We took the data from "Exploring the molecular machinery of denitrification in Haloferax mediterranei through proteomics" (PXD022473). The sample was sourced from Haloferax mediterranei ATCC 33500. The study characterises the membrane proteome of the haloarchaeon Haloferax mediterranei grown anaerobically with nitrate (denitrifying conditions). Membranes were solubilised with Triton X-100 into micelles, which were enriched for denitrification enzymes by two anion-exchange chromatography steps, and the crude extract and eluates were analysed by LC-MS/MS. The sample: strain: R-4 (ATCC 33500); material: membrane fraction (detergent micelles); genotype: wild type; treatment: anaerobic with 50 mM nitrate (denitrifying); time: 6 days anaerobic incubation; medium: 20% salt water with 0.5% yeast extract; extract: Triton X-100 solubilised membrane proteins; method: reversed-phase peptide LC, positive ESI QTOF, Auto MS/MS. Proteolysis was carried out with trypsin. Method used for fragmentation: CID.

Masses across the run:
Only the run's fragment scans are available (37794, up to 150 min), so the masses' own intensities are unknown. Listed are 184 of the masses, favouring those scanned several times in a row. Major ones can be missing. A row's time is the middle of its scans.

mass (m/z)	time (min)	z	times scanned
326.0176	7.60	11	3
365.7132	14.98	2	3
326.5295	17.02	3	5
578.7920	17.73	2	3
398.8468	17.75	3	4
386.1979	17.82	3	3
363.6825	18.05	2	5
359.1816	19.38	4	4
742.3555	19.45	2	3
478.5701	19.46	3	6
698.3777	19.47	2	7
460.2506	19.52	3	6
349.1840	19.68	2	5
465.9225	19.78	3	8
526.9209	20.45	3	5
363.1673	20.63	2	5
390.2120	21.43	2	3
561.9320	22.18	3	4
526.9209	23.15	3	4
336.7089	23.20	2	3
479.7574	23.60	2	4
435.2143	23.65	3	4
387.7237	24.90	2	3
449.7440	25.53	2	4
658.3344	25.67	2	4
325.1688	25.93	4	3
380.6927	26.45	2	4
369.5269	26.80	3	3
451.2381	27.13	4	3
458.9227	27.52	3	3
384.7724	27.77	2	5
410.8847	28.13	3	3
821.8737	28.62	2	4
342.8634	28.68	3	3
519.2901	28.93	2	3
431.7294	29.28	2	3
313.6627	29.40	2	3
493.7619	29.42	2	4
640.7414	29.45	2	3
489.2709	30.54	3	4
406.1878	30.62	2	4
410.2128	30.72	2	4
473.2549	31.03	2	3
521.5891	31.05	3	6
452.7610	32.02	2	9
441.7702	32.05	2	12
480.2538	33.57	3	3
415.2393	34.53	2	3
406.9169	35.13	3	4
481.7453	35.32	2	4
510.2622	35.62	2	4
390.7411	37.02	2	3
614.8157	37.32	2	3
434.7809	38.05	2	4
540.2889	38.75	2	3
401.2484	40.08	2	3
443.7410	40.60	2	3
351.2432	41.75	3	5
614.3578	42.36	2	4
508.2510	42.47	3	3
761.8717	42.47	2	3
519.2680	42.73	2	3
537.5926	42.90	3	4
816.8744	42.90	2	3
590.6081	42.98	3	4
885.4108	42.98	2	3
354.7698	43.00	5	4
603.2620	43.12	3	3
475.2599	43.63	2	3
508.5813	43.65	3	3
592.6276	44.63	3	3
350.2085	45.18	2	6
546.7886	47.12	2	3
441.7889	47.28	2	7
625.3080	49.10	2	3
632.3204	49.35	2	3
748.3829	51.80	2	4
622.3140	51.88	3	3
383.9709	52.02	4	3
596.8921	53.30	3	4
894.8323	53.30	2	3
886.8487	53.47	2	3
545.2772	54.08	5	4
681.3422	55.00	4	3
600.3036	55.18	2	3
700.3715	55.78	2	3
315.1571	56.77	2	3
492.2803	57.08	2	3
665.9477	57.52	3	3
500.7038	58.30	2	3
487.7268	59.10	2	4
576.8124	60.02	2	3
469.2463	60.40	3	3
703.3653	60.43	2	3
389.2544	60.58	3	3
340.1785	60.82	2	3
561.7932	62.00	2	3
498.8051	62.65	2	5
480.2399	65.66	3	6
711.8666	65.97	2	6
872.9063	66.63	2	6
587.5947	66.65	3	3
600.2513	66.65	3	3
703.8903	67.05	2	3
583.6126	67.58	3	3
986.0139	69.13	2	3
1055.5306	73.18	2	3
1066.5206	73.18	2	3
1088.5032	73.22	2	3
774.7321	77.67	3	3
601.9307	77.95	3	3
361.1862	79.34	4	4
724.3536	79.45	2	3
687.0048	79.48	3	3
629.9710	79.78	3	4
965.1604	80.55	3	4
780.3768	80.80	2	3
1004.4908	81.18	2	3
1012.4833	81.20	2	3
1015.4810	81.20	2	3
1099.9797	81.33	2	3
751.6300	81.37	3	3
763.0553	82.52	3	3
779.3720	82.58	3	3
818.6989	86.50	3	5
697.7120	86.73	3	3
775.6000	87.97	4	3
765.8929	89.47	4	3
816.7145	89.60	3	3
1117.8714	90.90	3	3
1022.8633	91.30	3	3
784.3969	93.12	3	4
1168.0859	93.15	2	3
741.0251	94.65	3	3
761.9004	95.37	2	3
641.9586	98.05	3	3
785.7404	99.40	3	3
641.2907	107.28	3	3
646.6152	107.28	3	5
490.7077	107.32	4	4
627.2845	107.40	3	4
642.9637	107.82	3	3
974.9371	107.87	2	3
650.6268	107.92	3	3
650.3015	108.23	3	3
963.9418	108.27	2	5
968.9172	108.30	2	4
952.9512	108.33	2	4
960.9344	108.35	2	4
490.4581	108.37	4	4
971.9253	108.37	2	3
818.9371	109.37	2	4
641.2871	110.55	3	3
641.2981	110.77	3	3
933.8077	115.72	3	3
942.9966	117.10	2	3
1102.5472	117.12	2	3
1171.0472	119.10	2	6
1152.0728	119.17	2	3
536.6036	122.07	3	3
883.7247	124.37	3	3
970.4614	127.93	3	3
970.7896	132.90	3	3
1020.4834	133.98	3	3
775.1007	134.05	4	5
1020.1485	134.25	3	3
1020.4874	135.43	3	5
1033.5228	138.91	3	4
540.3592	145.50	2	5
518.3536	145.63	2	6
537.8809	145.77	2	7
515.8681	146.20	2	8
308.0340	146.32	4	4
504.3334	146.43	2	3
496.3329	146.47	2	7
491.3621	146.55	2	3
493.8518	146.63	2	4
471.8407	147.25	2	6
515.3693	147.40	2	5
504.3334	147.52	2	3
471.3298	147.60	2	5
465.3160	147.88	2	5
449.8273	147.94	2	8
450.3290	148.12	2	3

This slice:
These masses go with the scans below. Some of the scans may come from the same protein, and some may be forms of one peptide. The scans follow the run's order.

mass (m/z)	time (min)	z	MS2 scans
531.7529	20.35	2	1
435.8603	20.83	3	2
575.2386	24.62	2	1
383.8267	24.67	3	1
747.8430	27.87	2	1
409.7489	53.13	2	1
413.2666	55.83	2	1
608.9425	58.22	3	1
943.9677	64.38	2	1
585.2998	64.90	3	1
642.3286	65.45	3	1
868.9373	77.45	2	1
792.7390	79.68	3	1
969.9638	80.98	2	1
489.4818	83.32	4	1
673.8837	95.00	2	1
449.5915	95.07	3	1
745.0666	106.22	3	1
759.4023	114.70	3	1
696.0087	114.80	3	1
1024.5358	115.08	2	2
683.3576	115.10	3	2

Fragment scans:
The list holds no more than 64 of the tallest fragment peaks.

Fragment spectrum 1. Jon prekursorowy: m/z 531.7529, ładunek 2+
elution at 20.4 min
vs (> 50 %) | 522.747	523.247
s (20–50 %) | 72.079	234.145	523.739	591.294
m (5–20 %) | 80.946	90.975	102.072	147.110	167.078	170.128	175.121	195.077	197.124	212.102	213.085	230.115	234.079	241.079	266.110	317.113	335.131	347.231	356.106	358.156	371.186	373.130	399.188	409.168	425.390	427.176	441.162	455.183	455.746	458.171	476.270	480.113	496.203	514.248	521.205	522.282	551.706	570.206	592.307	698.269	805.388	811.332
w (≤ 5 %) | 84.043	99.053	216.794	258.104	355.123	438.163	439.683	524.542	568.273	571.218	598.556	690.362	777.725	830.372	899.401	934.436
Putative peptide: QEDVDEISK
Reliability: 0.99
Fragment annotation: 72.079 = V immonium | 84.043 = E-H2O immonium | 147.110 = y1 | 230.115 = a2 | 234.145 = y2 | 241.079 = b2-NH3 | 258.104 = b2 | 347.231 = y3 | 355.123 = b3-H2O | 356.106 = b3-NH3 | 358.156 = internal DEI | 373.130 = b3 | 455.183 = b4-NH3 | 476.270 = y4 | 522.747 = precursor-H2O²⁺ | 523.247 = precursor-NH3²⁺ | 570.206 = b5-NH3 | 591.294 = y5 | 690.362 = y6 | 698.269 = b6-H2O | 805.388 = y7 | 811.332 = b7-H2O | 934.436 = y8

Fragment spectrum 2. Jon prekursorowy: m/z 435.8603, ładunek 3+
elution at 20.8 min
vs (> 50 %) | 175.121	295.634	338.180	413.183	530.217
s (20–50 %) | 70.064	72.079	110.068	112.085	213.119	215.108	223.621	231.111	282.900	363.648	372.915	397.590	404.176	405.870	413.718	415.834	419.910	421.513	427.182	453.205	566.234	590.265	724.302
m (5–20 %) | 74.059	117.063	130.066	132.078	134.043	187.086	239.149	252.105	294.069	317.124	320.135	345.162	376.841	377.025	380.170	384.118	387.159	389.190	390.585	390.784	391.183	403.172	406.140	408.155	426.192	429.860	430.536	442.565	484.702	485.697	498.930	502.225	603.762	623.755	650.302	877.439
Putative peptide: REDEWHDYR
Reliability: 0.99
Fragment annotation: 110.068 = H immonium | 112.085 = R-NH3 immonium | 175.121 = y1 | 295.634 = y4²⁺ | 338.180 = y2 | 380.170 = y5-NH3²⁺ | 427.182 = b6²⁺ | 429.860 = precursor-H2O³⁺ | 453.205 = y3 | 484.702 = b7²⁺ | 502.225 = a4 | 530.217 = b4 | 566.234 = b8²⁺ | 590.265 = y4

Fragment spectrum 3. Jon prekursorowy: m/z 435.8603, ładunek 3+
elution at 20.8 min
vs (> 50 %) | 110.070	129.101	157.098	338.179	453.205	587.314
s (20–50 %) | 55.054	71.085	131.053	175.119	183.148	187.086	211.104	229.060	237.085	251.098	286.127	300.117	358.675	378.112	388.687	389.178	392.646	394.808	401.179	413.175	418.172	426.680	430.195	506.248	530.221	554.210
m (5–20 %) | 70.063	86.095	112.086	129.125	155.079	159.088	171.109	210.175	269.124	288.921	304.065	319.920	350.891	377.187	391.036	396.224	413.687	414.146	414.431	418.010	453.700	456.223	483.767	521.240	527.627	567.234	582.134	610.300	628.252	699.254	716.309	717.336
Same precursor as scan 2 and at about the same time. The peaks in common include that scan's b4, y1, y2 and y3.
Putative peptide: REDEWHDYR
Reliability: 0.99
Fragment annotation: 110.070 = H immonium | 112.086 = R-NH3 immonium | 175.119 = y1 | 269.124 = b2-NH3 | 338.179 = y2 | 401.179 = b3 | 418.172 = b6-H2O²⁺ | 453.205 = y3 | 530.221 = b4 | 716.309 = b5

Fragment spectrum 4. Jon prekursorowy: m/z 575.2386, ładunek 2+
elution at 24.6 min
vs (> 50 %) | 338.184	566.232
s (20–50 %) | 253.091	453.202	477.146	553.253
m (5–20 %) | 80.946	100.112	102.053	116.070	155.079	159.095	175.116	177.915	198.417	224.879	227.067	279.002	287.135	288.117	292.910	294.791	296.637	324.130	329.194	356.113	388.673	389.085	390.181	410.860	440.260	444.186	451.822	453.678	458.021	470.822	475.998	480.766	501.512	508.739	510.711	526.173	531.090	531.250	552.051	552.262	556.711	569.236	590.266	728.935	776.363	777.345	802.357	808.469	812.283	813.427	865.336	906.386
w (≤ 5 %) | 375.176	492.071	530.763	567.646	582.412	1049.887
Relative to scan 2, the neutral mass is about 156.10 Da lighter. Recurring here: scan 2's y1, y2, y3 and y4.
Putative peptide: EDEWHDYR
Reliability: 0.99
Fragment annotation: 102.053 = a1 | 159.095 = W immonium | 175.116 = y1 | 227.067 = b2-H2O | 338.184 = y2 | 356.113 = b3-H2O | 388.673 = y5²⁺ | 444.186 = y6-H2O²⁺ | 453.202 = y3 | 510.711 = y7²⁺ | 566.232 = precursor-H2O²⁺ | 590.266 = y4 | 812.283 = b6

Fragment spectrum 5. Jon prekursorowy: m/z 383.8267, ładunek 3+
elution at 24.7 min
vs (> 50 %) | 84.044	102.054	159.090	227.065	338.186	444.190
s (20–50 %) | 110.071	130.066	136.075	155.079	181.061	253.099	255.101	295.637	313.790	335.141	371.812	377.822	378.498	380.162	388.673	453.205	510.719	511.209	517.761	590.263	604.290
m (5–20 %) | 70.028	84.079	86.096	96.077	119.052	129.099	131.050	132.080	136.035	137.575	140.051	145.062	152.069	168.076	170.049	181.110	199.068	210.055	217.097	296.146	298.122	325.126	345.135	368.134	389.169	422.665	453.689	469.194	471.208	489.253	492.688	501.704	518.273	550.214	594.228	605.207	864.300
Same neutral mass as scan 4, at another charge and at about the same time. Recurring here: scan 4's y2, y3, y4, y5²⁺ and y7²⁺.
Putative peptide: EDEWHDYR
Reliability: 0.99
Fragment annotation: 84.044 = E-H2O immonium | 102.054 = a1 | 110.071 = H immonium | 136.075 = Y immonium | 159.090 = W immonium | 227.065 = b2-H2O | 295.637 = y4²⁺ | 338.186 = y2 | 377.822 = precursor-H2O³⁺ | 380.162 = y5-NH3²⁺ | 388.673 = y5²⁺ | 444.190 = y6-H2O²⁺ | 453.205 = y3 | 501.704 = y7-H2O²⁺ | 510.719 = y7²⁺ | 590.263 = y4

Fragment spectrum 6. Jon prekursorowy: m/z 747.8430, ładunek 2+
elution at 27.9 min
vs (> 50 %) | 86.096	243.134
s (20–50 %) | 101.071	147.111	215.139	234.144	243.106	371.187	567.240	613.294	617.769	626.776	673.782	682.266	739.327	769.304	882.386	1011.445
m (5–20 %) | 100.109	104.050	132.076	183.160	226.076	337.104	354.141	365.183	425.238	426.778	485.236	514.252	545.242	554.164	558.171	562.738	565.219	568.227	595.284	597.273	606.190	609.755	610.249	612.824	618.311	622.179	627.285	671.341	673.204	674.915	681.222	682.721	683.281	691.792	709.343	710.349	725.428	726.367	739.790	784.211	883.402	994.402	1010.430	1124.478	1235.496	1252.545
Putative peptide: IEQNQLSDSDMSK
Reliability: 0.99
Fragment annotation: 86.096 = L/I immonium | 101.071 = Q immonium | 104.050 = M immonium | 147.111 = y1 | 215.139 = a2 | 234.144 = y2 | 243.106 = internal QN | 243.134 = b2 | 365.183 = y3 | 371.187 = b3 | 485.236 = b4 | 562.738 = y10²⁺ | 567.240 = y5 | 595.284 = b5-H2O | 613.294 = b5 | 617.769 = y11-H2O²⁺ | 626.776 = y11²⁺ | 682.266 = y6 | 709.343 = b6-NH3 | 726.367 = b6 | 739.327 = precursor-NH3²⁺ | 769.304 = y7 | 882.386 = y8 | 1010.430 = y9 | 1124.478 = y10 | 1235.496 = y11-NH3 | 1252.545 = y11

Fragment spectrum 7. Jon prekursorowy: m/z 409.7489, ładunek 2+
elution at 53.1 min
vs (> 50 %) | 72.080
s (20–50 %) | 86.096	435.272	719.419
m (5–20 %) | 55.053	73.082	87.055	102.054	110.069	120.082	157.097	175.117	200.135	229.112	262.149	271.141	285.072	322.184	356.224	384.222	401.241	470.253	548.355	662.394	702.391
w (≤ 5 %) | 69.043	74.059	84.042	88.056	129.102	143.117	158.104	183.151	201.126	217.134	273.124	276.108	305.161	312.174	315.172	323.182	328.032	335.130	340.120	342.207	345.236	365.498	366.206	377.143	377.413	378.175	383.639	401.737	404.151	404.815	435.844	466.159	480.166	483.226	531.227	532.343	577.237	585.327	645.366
Putative peptide: VGNLIFR
Reliability: 0.99
Fragment annotation: 72.080 = V immonium | 73.082 = V immonium iso1 | 86.096 = L/I immonium | 87.055 = N immonium | 120.082 = F immonium | 129.102 = a2 | 157.097 = b2 | 175.117 = y1 | 271.141 = b3 | 305.161 = y2-NH3 | 322.184 = y2 | 366.206 = b4-H2O | 384.222 = b4 | 401.241 = precursor-NH3²⁺ | 435.272 = y3 | 548.355 = y4 | 645.366 = y5-NH3 | 662.394 = y5 | 702.391 = y6-NH3 | 719.419 = y6

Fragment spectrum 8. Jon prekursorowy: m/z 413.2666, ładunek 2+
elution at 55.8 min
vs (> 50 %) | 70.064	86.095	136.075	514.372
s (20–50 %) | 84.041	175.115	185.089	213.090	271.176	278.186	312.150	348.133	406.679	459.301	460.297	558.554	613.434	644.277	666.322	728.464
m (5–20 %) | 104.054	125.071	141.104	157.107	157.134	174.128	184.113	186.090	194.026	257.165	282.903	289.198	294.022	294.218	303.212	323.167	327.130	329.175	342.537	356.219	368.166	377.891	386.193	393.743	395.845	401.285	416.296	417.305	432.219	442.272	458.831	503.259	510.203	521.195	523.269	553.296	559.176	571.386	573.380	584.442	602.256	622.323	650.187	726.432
Putative peptide: PDVILLR
Reliability: 0.95
Fragment annotation: 70.064 = P immonium | 86.095 = L/I immonium | 157.107 = y1-H2O | 185.089 = a2 | 213.090 = b2 | 271.176 = y2-NH3 | 312.150 = b3 | 356.219 = y6-NH3²⁺ | 401.285 = y3 | 514.372 = y4 | 613.434 = y5 | 728.464 = y6

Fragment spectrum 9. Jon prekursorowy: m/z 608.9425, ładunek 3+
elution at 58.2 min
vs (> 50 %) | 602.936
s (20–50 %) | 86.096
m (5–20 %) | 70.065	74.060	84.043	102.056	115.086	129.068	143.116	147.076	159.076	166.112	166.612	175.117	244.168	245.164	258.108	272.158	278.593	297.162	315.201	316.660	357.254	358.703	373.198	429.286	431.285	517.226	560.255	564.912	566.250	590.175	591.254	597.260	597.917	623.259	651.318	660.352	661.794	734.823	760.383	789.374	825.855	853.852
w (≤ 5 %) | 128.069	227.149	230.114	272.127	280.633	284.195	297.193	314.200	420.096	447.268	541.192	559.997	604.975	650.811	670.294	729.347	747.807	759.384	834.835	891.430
Putative peptide: no reliable match

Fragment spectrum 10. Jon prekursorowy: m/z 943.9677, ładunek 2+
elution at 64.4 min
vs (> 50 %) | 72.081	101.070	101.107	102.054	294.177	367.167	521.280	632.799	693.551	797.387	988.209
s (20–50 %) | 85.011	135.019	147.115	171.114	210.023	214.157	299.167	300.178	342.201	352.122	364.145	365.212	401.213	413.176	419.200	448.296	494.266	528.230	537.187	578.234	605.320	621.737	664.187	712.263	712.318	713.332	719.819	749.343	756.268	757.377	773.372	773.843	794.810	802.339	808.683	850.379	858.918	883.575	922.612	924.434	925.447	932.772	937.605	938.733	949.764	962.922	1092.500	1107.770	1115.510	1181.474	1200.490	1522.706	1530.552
Putative peptide: VAQLFQEEERYEAFK
Reliability: 0.90
Fragment annotation: 72.081 = V immonium | 101.070 = Q immonium | 101.107 = K immonium | 147.115 = y1 | 171.114 = b2 | 294.177 = y2 | 299.167 = b3 | 365.212 = y3 | 494.266 = y4 | 797.387 = b13²⁺ | 858.918 = y13²⁺ | 925.447 = y7-NH3 | 1522.706 = b12

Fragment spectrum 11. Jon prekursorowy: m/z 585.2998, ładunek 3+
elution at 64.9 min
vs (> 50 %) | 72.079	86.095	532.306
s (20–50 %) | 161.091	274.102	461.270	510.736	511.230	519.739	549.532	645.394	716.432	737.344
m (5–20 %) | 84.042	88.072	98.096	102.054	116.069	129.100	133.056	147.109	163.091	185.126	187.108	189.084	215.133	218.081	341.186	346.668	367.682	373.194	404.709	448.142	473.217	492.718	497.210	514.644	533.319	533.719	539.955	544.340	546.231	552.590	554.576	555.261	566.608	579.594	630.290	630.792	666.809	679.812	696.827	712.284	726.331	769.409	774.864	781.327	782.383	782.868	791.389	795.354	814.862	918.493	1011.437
Putative peptide: QWHDLGVSDALAGTGVK
Reliability: 0.90
Fragment annotation: 72.079 = V immonium | 86.095 = L/I immonium | 274.102 = internal SDA | 461.270 = y5 | 510.736 = b9-H2O²⁺ | 511.230 = b9-NH3²⁺ | 519.739 = b9²⁺ | 532.306 = y6 | 555.261 = b10²⁺ | 645.394 = y7 | 666.809 = b13-H2O²⁺ | 716.432 = y8 | 737.344 = b6 | 918.493 = y10

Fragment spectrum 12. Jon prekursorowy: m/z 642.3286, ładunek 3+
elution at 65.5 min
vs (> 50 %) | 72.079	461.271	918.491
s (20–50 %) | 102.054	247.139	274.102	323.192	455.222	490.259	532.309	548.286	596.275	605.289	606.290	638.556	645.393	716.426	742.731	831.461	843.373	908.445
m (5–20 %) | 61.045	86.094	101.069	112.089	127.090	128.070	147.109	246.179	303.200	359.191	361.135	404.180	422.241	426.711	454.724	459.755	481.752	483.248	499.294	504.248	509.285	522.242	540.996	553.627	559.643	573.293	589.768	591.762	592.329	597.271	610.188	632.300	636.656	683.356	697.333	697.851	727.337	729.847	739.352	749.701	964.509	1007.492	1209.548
Relative to scan 11, the neutral mass is about 171.09 Da heavier. Recurring here: scan 11's y5, y6, y7, y8 and y10. Moved by the same mass, divided by the ion's charge: that scan's b6 to 908.445 (b7 here), b9²⁺ to 605.289 (b10²⁺ here).
Putative peptide: K(+43.01)QWHDLGVSDALAGTGVK
Reliability: 0.80
Alternatives: (+43.01)-KQWHDLGVSDALAGTGVK (confidence 0.10); something unlisted (confidence 0.10)
Fragment annotation (first sequence): 72.079 = V immonium | 86.094 = L/I immonium | 246.179 = y2 | 274.102 = internal SDA | 303.200 = y3 | 454.724 = b7²⁺ | 459.755 = y10²⁺ | 461.271 = y5 | 504.248 = b8²⁺ | 509.285 = y11²⁺ | 532.309 = y6 | 596.275 = b10-H2O²⁺ | 605.289 = b10²⁺ | 606.290 = b4-NH3 | 632.300 = b11-NH3²⁺ | 636.656 = precursor-NH3³⁺ | 645.393 = y7 | 697.333 = b12²⁺ | 716.426 = y8 | 831.461 = y9 | 908.445 = b7 | 918.491 = y10 | 1007.492 = b8 | 1209.548 = b10

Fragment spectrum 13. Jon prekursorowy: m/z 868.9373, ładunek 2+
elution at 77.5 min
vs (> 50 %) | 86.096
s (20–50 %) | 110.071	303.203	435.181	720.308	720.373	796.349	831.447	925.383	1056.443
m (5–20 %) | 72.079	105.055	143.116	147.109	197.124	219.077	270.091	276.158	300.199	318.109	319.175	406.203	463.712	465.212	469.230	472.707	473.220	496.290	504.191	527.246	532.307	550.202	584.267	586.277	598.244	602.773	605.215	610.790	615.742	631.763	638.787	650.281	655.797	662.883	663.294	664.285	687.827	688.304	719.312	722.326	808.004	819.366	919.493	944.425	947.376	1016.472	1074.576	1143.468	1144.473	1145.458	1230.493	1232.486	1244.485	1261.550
Putative peptide: (-17.03)-QWHDLGVSDALAGTGVK
Reliability: 0.99
Fragment annotation: 72.079 = V immonium | 86.096 = L/I immonium | 110.071 = H immonium | 303.203 = y3 | 435.181 = b3 | 532.307 = y6 | 550.202 = b4 | 663.294 = b5 | 720.308 = b6 | 720.373 = y15²⁺ | 819.366 = b7 | 831.447 = y9 | 1074.576 = y12

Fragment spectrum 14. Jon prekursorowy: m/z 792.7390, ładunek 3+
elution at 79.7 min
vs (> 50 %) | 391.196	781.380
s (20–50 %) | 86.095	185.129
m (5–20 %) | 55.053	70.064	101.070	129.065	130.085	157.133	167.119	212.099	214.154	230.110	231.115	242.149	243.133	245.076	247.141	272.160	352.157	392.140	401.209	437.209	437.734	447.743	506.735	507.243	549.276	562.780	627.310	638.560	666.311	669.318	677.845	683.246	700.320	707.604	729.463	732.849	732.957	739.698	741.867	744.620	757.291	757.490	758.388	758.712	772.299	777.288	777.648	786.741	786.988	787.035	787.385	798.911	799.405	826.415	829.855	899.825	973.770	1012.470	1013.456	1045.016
Putative peptide: ALHDEFIADIQTQLPPADERP
Reliability: 0.85
Alternatives: something unlisted (confidence 0.15)
Fragment annotation: 70.064 = P immonium | 86.095 = L/I immonium | 101.070 = Q immonium | 157.133 = a2 | 167.119 = b2-H2O | 185.129 = b2 | 214.154 = internal IQ-CO | 242.149 = internal IQ | 245.076 = internal DE | 391.196 = y7²⁺ | 401.209 = y3 | 437.209 = b4 | 447.743 = y8²⁺ | 506.735 = b9²⁺ | 627.310 = b11²⁺ | 666.311 = y6-H2O | 669.318 = b12-NH3²⁺ | 677.845 = b12²⁺ | 732.849 = b13-H2O²⁺ | 741.867 = b13²⁺ | 781.380 = y7 | 786.741 = precursor-H2O³⁺ | 826.415 = b7 | 1012.470 = b9

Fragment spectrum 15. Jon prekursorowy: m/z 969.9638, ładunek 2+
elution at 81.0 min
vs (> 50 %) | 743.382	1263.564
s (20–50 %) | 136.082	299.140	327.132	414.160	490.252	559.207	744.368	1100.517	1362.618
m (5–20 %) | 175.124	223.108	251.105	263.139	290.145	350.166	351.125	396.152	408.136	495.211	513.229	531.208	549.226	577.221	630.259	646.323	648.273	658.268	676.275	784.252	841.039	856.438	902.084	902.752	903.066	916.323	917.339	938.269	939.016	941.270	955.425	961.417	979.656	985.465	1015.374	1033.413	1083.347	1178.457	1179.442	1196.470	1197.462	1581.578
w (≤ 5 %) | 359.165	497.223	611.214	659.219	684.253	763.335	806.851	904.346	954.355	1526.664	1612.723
Putative peptide: YYSYVYDELPGVSIDR
Reliability: 0.85
Alternatives: something unlisted (confidence 0.15)
Fragment annotation: 290.145 = y2 | 299.140 = a2 | 327.132 = b2 | 350.166 = internal SYV | 396.152 = b3-H2O | 408.136 = internal YDE | 414.160 = b3 | 490.252 = y4 | 513.229 = internal YSYV | 549.226 = a4 | 559.207 = b4-H2O | 577.221 = b4 | 658.268 = b5-H2O | 743.382 = y7 | 961.417 = precursor-NH3²⁺

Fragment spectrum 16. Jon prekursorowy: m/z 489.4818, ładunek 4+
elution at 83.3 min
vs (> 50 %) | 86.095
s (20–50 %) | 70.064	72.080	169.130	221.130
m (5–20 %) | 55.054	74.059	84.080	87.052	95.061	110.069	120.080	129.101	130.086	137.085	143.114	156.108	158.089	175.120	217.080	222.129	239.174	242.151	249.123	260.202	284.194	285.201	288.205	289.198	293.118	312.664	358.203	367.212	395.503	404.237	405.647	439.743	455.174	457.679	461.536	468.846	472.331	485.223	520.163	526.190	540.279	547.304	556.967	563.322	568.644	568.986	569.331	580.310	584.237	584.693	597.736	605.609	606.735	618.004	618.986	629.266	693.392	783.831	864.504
Putative peptide: unknown

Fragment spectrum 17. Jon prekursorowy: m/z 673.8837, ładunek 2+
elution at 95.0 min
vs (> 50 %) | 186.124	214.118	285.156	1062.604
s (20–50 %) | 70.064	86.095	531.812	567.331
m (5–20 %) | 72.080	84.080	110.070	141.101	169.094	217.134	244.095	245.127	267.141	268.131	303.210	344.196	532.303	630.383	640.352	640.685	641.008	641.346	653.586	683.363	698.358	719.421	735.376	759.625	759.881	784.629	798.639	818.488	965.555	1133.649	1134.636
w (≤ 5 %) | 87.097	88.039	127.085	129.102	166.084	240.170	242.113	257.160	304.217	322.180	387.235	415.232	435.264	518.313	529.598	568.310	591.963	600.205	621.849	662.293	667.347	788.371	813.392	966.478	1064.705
Putative peptide: NVAPFVGNLIFR
Reliability: 0.99
Fragment annotation: 70.064 = P immonium | 72.080 = V immonium | 86.095 = L/I immonium | 87.097 = L/I immonium iso1 | 186.124 = a2 | 214.118 = b2 | 217.134 = internal PF-CO | 245.127 = internal PF | 257.160 = a3 | 267.141 = b3-H2O | 268.131 = b3-NH3 | 285.156 = b3 | 344.196 = internal PFV | 415.232 = internal VAPF | 531.812 = y9²⁺ | 567.331 = y10²⁺ | 667.347 = b7-H2O | 719.421 = y6 | 818.488 = y7 | 965.555 = y8 | 1062.604 = y9 | 1133.649 = y10

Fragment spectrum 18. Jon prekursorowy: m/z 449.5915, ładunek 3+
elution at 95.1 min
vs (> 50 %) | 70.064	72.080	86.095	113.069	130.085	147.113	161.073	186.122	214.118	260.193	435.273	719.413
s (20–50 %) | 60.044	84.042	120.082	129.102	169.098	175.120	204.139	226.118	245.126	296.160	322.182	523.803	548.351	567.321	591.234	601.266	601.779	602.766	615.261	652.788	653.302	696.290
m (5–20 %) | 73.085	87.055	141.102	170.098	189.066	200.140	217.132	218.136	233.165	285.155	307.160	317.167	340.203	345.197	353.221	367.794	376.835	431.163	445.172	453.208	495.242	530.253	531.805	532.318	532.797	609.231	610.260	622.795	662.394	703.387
Same neutral mass as scan 17, in a different charge state and at about the same time. The peaks in common include scan 17's b2, b3, y6, y9²⁺ and y10²⁺.
Putative peptide: NVAPFVGNLIFR
Reliability: 0.99
Fragment annotation: 70.064 = P immonium | 72.080 = V immonium | 86.095 = L/I immonium | 87.055 = a1 | 120.082 = F immonium | 175.120 = y1 | 186.122 = a2 | 214.118 = b2 | 217.132 = internal PF-CO | 218.136 = y3²⁺ | 245.126 = internal PF | 285.155 = b3 | 322.182 = y2 | 435.273 = y3 | 531.805 = y9²⁺ | 548.351 = y4 | 567.321 = y10²⁺ | 662.394 = y5 | 719.413 = y6

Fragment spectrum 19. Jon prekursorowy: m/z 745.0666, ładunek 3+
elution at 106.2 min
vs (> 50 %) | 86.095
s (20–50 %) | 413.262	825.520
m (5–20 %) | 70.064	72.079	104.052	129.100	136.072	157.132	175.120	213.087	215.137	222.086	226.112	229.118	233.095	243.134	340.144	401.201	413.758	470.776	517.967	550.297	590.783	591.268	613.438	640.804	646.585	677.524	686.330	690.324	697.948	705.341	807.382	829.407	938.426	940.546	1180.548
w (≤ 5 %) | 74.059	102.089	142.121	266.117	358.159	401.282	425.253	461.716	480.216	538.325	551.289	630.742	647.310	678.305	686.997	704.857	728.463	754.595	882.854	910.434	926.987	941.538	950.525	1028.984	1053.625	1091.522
Compared with scan 8, this peptide measures about 1407.66 Da heavier. Shared peaks include that scan's y3, y5 and y6.
Putative peptide: GKIDYETMLEIDPDVILLR
Reliability: 0.99
Fragment annotation: 70.064 = P immonium | 72.079 = V immonium | 74.059 = T immonium | 86.095 = L/I immonium | 104.052 = M immonium | 175.120 = y1 | 213.087 = internal DP | 215.137 = internal LE-CO | 229.118 = internal ID | 233.095 = internal TM | 243.134 = internal LE | 358.159 = internal EID | 401.282 = y3 | 413.262 = y7²⁺ | 470.776 = y8²⁺ | 538.325 = internal PDVIL | 590.783 = b10²⁺ | 613.438 = y5 | 728.463 = y6 | 807.382 = b7 | 825.520 = y7 | 910.434 = a8 | 938.426 = b8 | 940.546 = y8 | 1053.625 = y9 | 1180.548 = b10

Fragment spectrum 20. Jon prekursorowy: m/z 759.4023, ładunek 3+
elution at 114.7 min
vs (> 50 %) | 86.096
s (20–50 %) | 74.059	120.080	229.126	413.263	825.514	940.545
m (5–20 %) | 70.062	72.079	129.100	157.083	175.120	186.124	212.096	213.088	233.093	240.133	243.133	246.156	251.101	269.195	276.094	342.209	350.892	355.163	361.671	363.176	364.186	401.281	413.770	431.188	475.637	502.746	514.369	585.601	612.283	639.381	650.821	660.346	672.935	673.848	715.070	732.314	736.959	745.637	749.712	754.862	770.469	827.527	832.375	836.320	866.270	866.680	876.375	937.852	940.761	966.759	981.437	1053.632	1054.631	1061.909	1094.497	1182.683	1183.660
Compared with scan 19, this peptide measures about 43.01 Da heavier. Recurring here: that scan's y1, y3, y7, y7²⁺, y8 and y9. Moved by the same mass, divided by the ion's charge: that scan's b8 to 981.437, b10²⁺ to 612.283.
Putative peptide: GK(+43.01)IDYETMLEIDPDVILLR
Reliability: 0.60
Alternatives: (+43.01)-GKIDYETMLEIDPDVILLR (confidence 0.25); something unlisted (confidence 0.15)
Fragment annotation (first sequence): 70.062 = P immonium | 72.079 = V immonium | 74.059 = T immonium | 86.096 = L/I immonium | 175.120 = y1 | 213.088 = internal DP | 229.126 = b2 | 233.093 = internal TM | 243.133 = internal LE | 342.209 = b3 | 401.281 = y3 | 413.263 = y7²⁺ | 514.369 = y4 | 612.283 = b10²⁺ | 639.381 = y11-H2O²⁺ | 732.314 = b6-NH3 | 825.514 = y7 | 832.375 = b14²⁺ | 940.545 = y8 | 981.437 = b8 | 1053.632 = y9 | 1054.631 = y9 iso1 | 1094.497 = b9 | 1182.683 = y10

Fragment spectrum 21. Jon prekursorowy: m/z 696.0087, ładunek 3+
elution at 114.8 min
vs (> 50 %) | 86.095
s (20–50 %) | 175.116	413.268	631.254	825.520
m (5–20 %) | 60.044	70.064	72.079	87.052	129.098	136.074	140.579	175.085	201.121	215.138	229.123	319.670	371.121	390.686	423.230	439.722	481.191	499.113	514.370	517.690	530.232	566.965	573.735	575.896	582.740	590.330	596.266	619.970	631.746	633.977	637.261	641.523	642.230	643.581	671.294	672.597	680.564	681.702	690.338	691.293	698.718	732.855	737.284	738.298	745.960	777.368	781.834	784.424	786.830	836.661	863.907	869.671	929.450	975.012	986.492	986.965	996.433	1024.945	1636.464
Putative peptide: IDYETMLEIDPDVILLR + a calcium ion in place of two protons (+37.947 Da) (site open)
Reliability: 0.40
Alternatives: something unlisted (confidence 0.60)
Fragment annotation: 70.064 = P immonium | 72.079 = V immonium | 86.095 = L/I immonium | 136.074 = Y immonium | 175.116 = y1 | 201.121 = a2 | 413.268 = y7²⁺ | 514.370 = y4 | 619.970 = y15³⁺ | 690.338 = precursor-NH3³⁺ | 825.520 = y7 | 929.450 = y15²⁺ | 986.965 = y16²⁺

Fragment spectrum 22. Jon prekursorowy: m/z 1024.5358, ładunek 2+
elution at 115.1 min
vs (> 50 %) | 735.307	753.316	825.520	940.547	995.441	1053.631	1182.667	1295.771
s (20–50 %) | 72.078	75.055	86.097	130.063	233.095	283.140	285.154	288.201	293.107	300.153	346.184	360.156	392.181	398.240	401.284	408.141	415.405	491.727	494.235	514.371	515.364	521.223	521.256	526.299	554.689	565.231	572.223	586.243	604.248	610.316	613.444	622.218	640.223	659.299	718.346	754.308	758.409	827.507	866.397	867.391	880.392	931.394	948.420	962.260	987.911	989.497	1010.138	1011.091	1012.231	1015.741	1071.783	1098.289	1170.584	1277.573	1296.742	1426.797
Relative to scan 19, this peptide measures about 185.12 Da lighter. The peaks in common include that scan's y3, y5, y7, y8 and y9. Shifted by that mass: that scan's b8 to 753.316 (b6 here), b10 to 995.441 (b8 here).
Putative peptide: IDYETMLEIDPDVILLR
Reliability: 0.99
Fragment annotation: 86.097 = L/I immonium | 233.095 = internal TM | 288.201 = y2 | 392.181 = b3 | 401.284 = y3 | 408.141 = internal DYE | 514.371 = y4 | 521.223 = b4 | 613.444 = y5 | 735.307 = b6-H2O | 753.316 = b6 | 825.520 = y7 | 866.397 = b7 | 940.547 = y8 | 995.441 = b8 | 1053.631 = y9 | 1182.667 = y10 | 1295.771 = y11 | 1426.797 = y12

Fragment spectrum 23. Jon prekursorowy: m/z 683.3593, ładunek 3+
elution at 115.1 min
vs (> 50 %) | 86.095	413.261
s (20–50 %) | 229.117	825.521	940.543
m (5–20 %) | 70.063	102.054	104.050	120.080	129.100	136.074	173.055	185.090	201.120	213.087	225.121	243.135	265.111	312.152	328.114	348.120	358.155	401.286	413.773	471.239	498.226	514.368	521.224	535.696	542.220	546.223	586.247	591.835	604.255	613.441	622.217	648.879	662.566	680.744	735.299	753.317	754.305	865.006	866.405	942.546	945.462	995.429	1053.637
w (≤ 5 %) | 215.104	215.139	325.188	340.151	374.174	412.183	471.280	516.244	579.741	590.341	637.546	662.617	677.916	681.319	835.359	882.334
The same neutral mass as scan 22, in a different charge state and at about the same time. The peaks in common include that scan's b7, b8, y3, y4, y5, y7, y8 and y9.
Putative peptide: IDYETMLEIDPDVILLR
Reliability: 0.99
Fragment annotation: 70.063 = P immonium | 86.095 = L/I immonium | 102.054 = E immonium | 104.050 = M immonium | 136.074 = Y immonium | 185.090 = internal DP-CO | 201.120 = a2 | 213.087 = internal DP | 215.104 = internal DV | 215.139 = internal LE-CO | 225.121 = internal LE-H2O | 229.117 = b2 | 243.135 = internal LE | 312.152 = internal PDV | 328.114 = internal DPD | 374.174 = b3-H2O | 401.286 = y3 | 413.261 = y7²⁺ | 514.368 = y4 | 521.224 = b4 | 591.835 = y10²⁺ | 604.255 = b5-H2O | 613.441 = y5 | 735.299 = b6-H2O | 753.317 = b6 | 825.521 = y7 | 866.405 = b7 | 940.543 = y8 | 995.429 = b8 | 1053.637 = y9

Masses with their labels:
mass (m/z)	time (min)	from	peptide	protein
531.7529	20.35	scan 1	QEDVDEISK	Fe3+-hydroxamate ABC transporter substrate-binding protein (I3R4S6)
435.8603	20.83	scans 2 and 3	REDEWHDYR	Fe3+-hydroxamate ABC transporter substrate-binding protein (I3R4S6)
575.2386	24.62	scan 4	EDEWHDYR	Fe3+-hydroxamate ABC transporter substrate-binding protein (I3R4S6)
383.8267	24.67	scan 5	EDEWHDYR	Fe3+-hydroxamate ABC transporter substrate-binding protein (I3R4S6)
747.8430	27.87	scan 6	IEQNQLSDSDMSK	Fe3+-hydroxamate ABC transporter substrate-binding protein (I3R4S6)
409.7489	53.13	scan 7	VGNLIFR	Fe3+-hydroxamate ABC transporter substrate-binding protein (I3R4S6)
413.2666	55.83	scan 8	PDVILLR	Fe3+-hydroxamate ABC transporter substrate-binding protein (I3R4S6)
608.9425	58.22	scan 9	unlabelled	-
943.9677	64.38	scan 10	VAQLFQEEERYEAFK	Fe3+-hydroxamate ABC transporter substrate-binding protein (I3R4S6)
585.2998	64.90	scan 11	QWHDLGVSDALAGTGVK	Fe3+-hydroxamate ABC transporter substrate-binding protein (I3R4S6)
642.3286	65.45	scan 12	K(+43.01)QWHDLGVSDALAGTGVK (site uncertain)	Fe3+-hydroxamate ABC transporter substrate-binding protein (I3R4S6)
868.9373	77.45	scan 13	(-17.03)-QWHDLGVSDALAGTGVK	Fe3+-hydroxamate ABC transporter substrate-binding protein (I3R4S6)
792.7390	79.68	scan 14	ALHDEFIADIQTQLPPADERP	Fe3+-hydroxamate ABC transporter substrate-binding protein (I3R4S6)
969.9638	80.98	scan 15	YYSYVYDELPGVSIDR	Fe3+-hydroxamate ABC transporter substrate-binding protein (I3R4S6)
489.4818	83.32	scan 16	unlabelled	-
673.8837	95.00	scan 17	NVAPFVGNLIFR	Fe3+-hydroxamate ABC transporter substrate-binding protein (I3R4S6)
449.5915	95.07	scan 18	NVAPFVGNLIFR	Fe3+-hydroxamate ABC transporter substrate-binding protein (I3R4S6)
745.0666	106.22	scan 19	GKIDYETMLEIDPDVILLR	Fe3+-hydroxamate ABC transporter substrate-binding protein (I3R4S6)
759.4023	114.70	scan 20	GK(+43.01)IDYETMLEIDPDVILLR (site uncertain)	Fe3+-hydroxamate ABC transporter substrate-binding protein (I3R4S6)
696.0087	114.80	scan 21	IDYETMLEIDPDVILLR with a calcium ion in place of two protons (+37.947 Da) (unlocalised) (only a guess)	Fe3+-hydroxamate ABC transporter substrate-binding protein (I3R4S6), if the peptide is right
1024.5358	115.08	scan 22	IDYETMLEIDPDVILLR	Fe3+-hydroxamate ABC transporter substrate-binding protein (I3R4S6)
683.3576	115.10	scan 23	IDYETMLEIDPDVILLR	Fe3+-hydroxamate ABC transporter substrate-binding protein (I3R4S6)

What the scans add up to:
- Scans 1, 2, 3, 4, 5, 6, 7, 8, 10, 11, 12, 13, 14, 15, 17, 18, 19, 20, 22 and 23: 14 peptides of Fe3+-hydroxamate ABC transporter substrate-binding protein (HFX_1529, I3R4S6). These scans cover residues 118-133, 136-148, 174-203, 214-249, 277-294 and 302-320 of its 407 residues. Scan 21 may belong here too.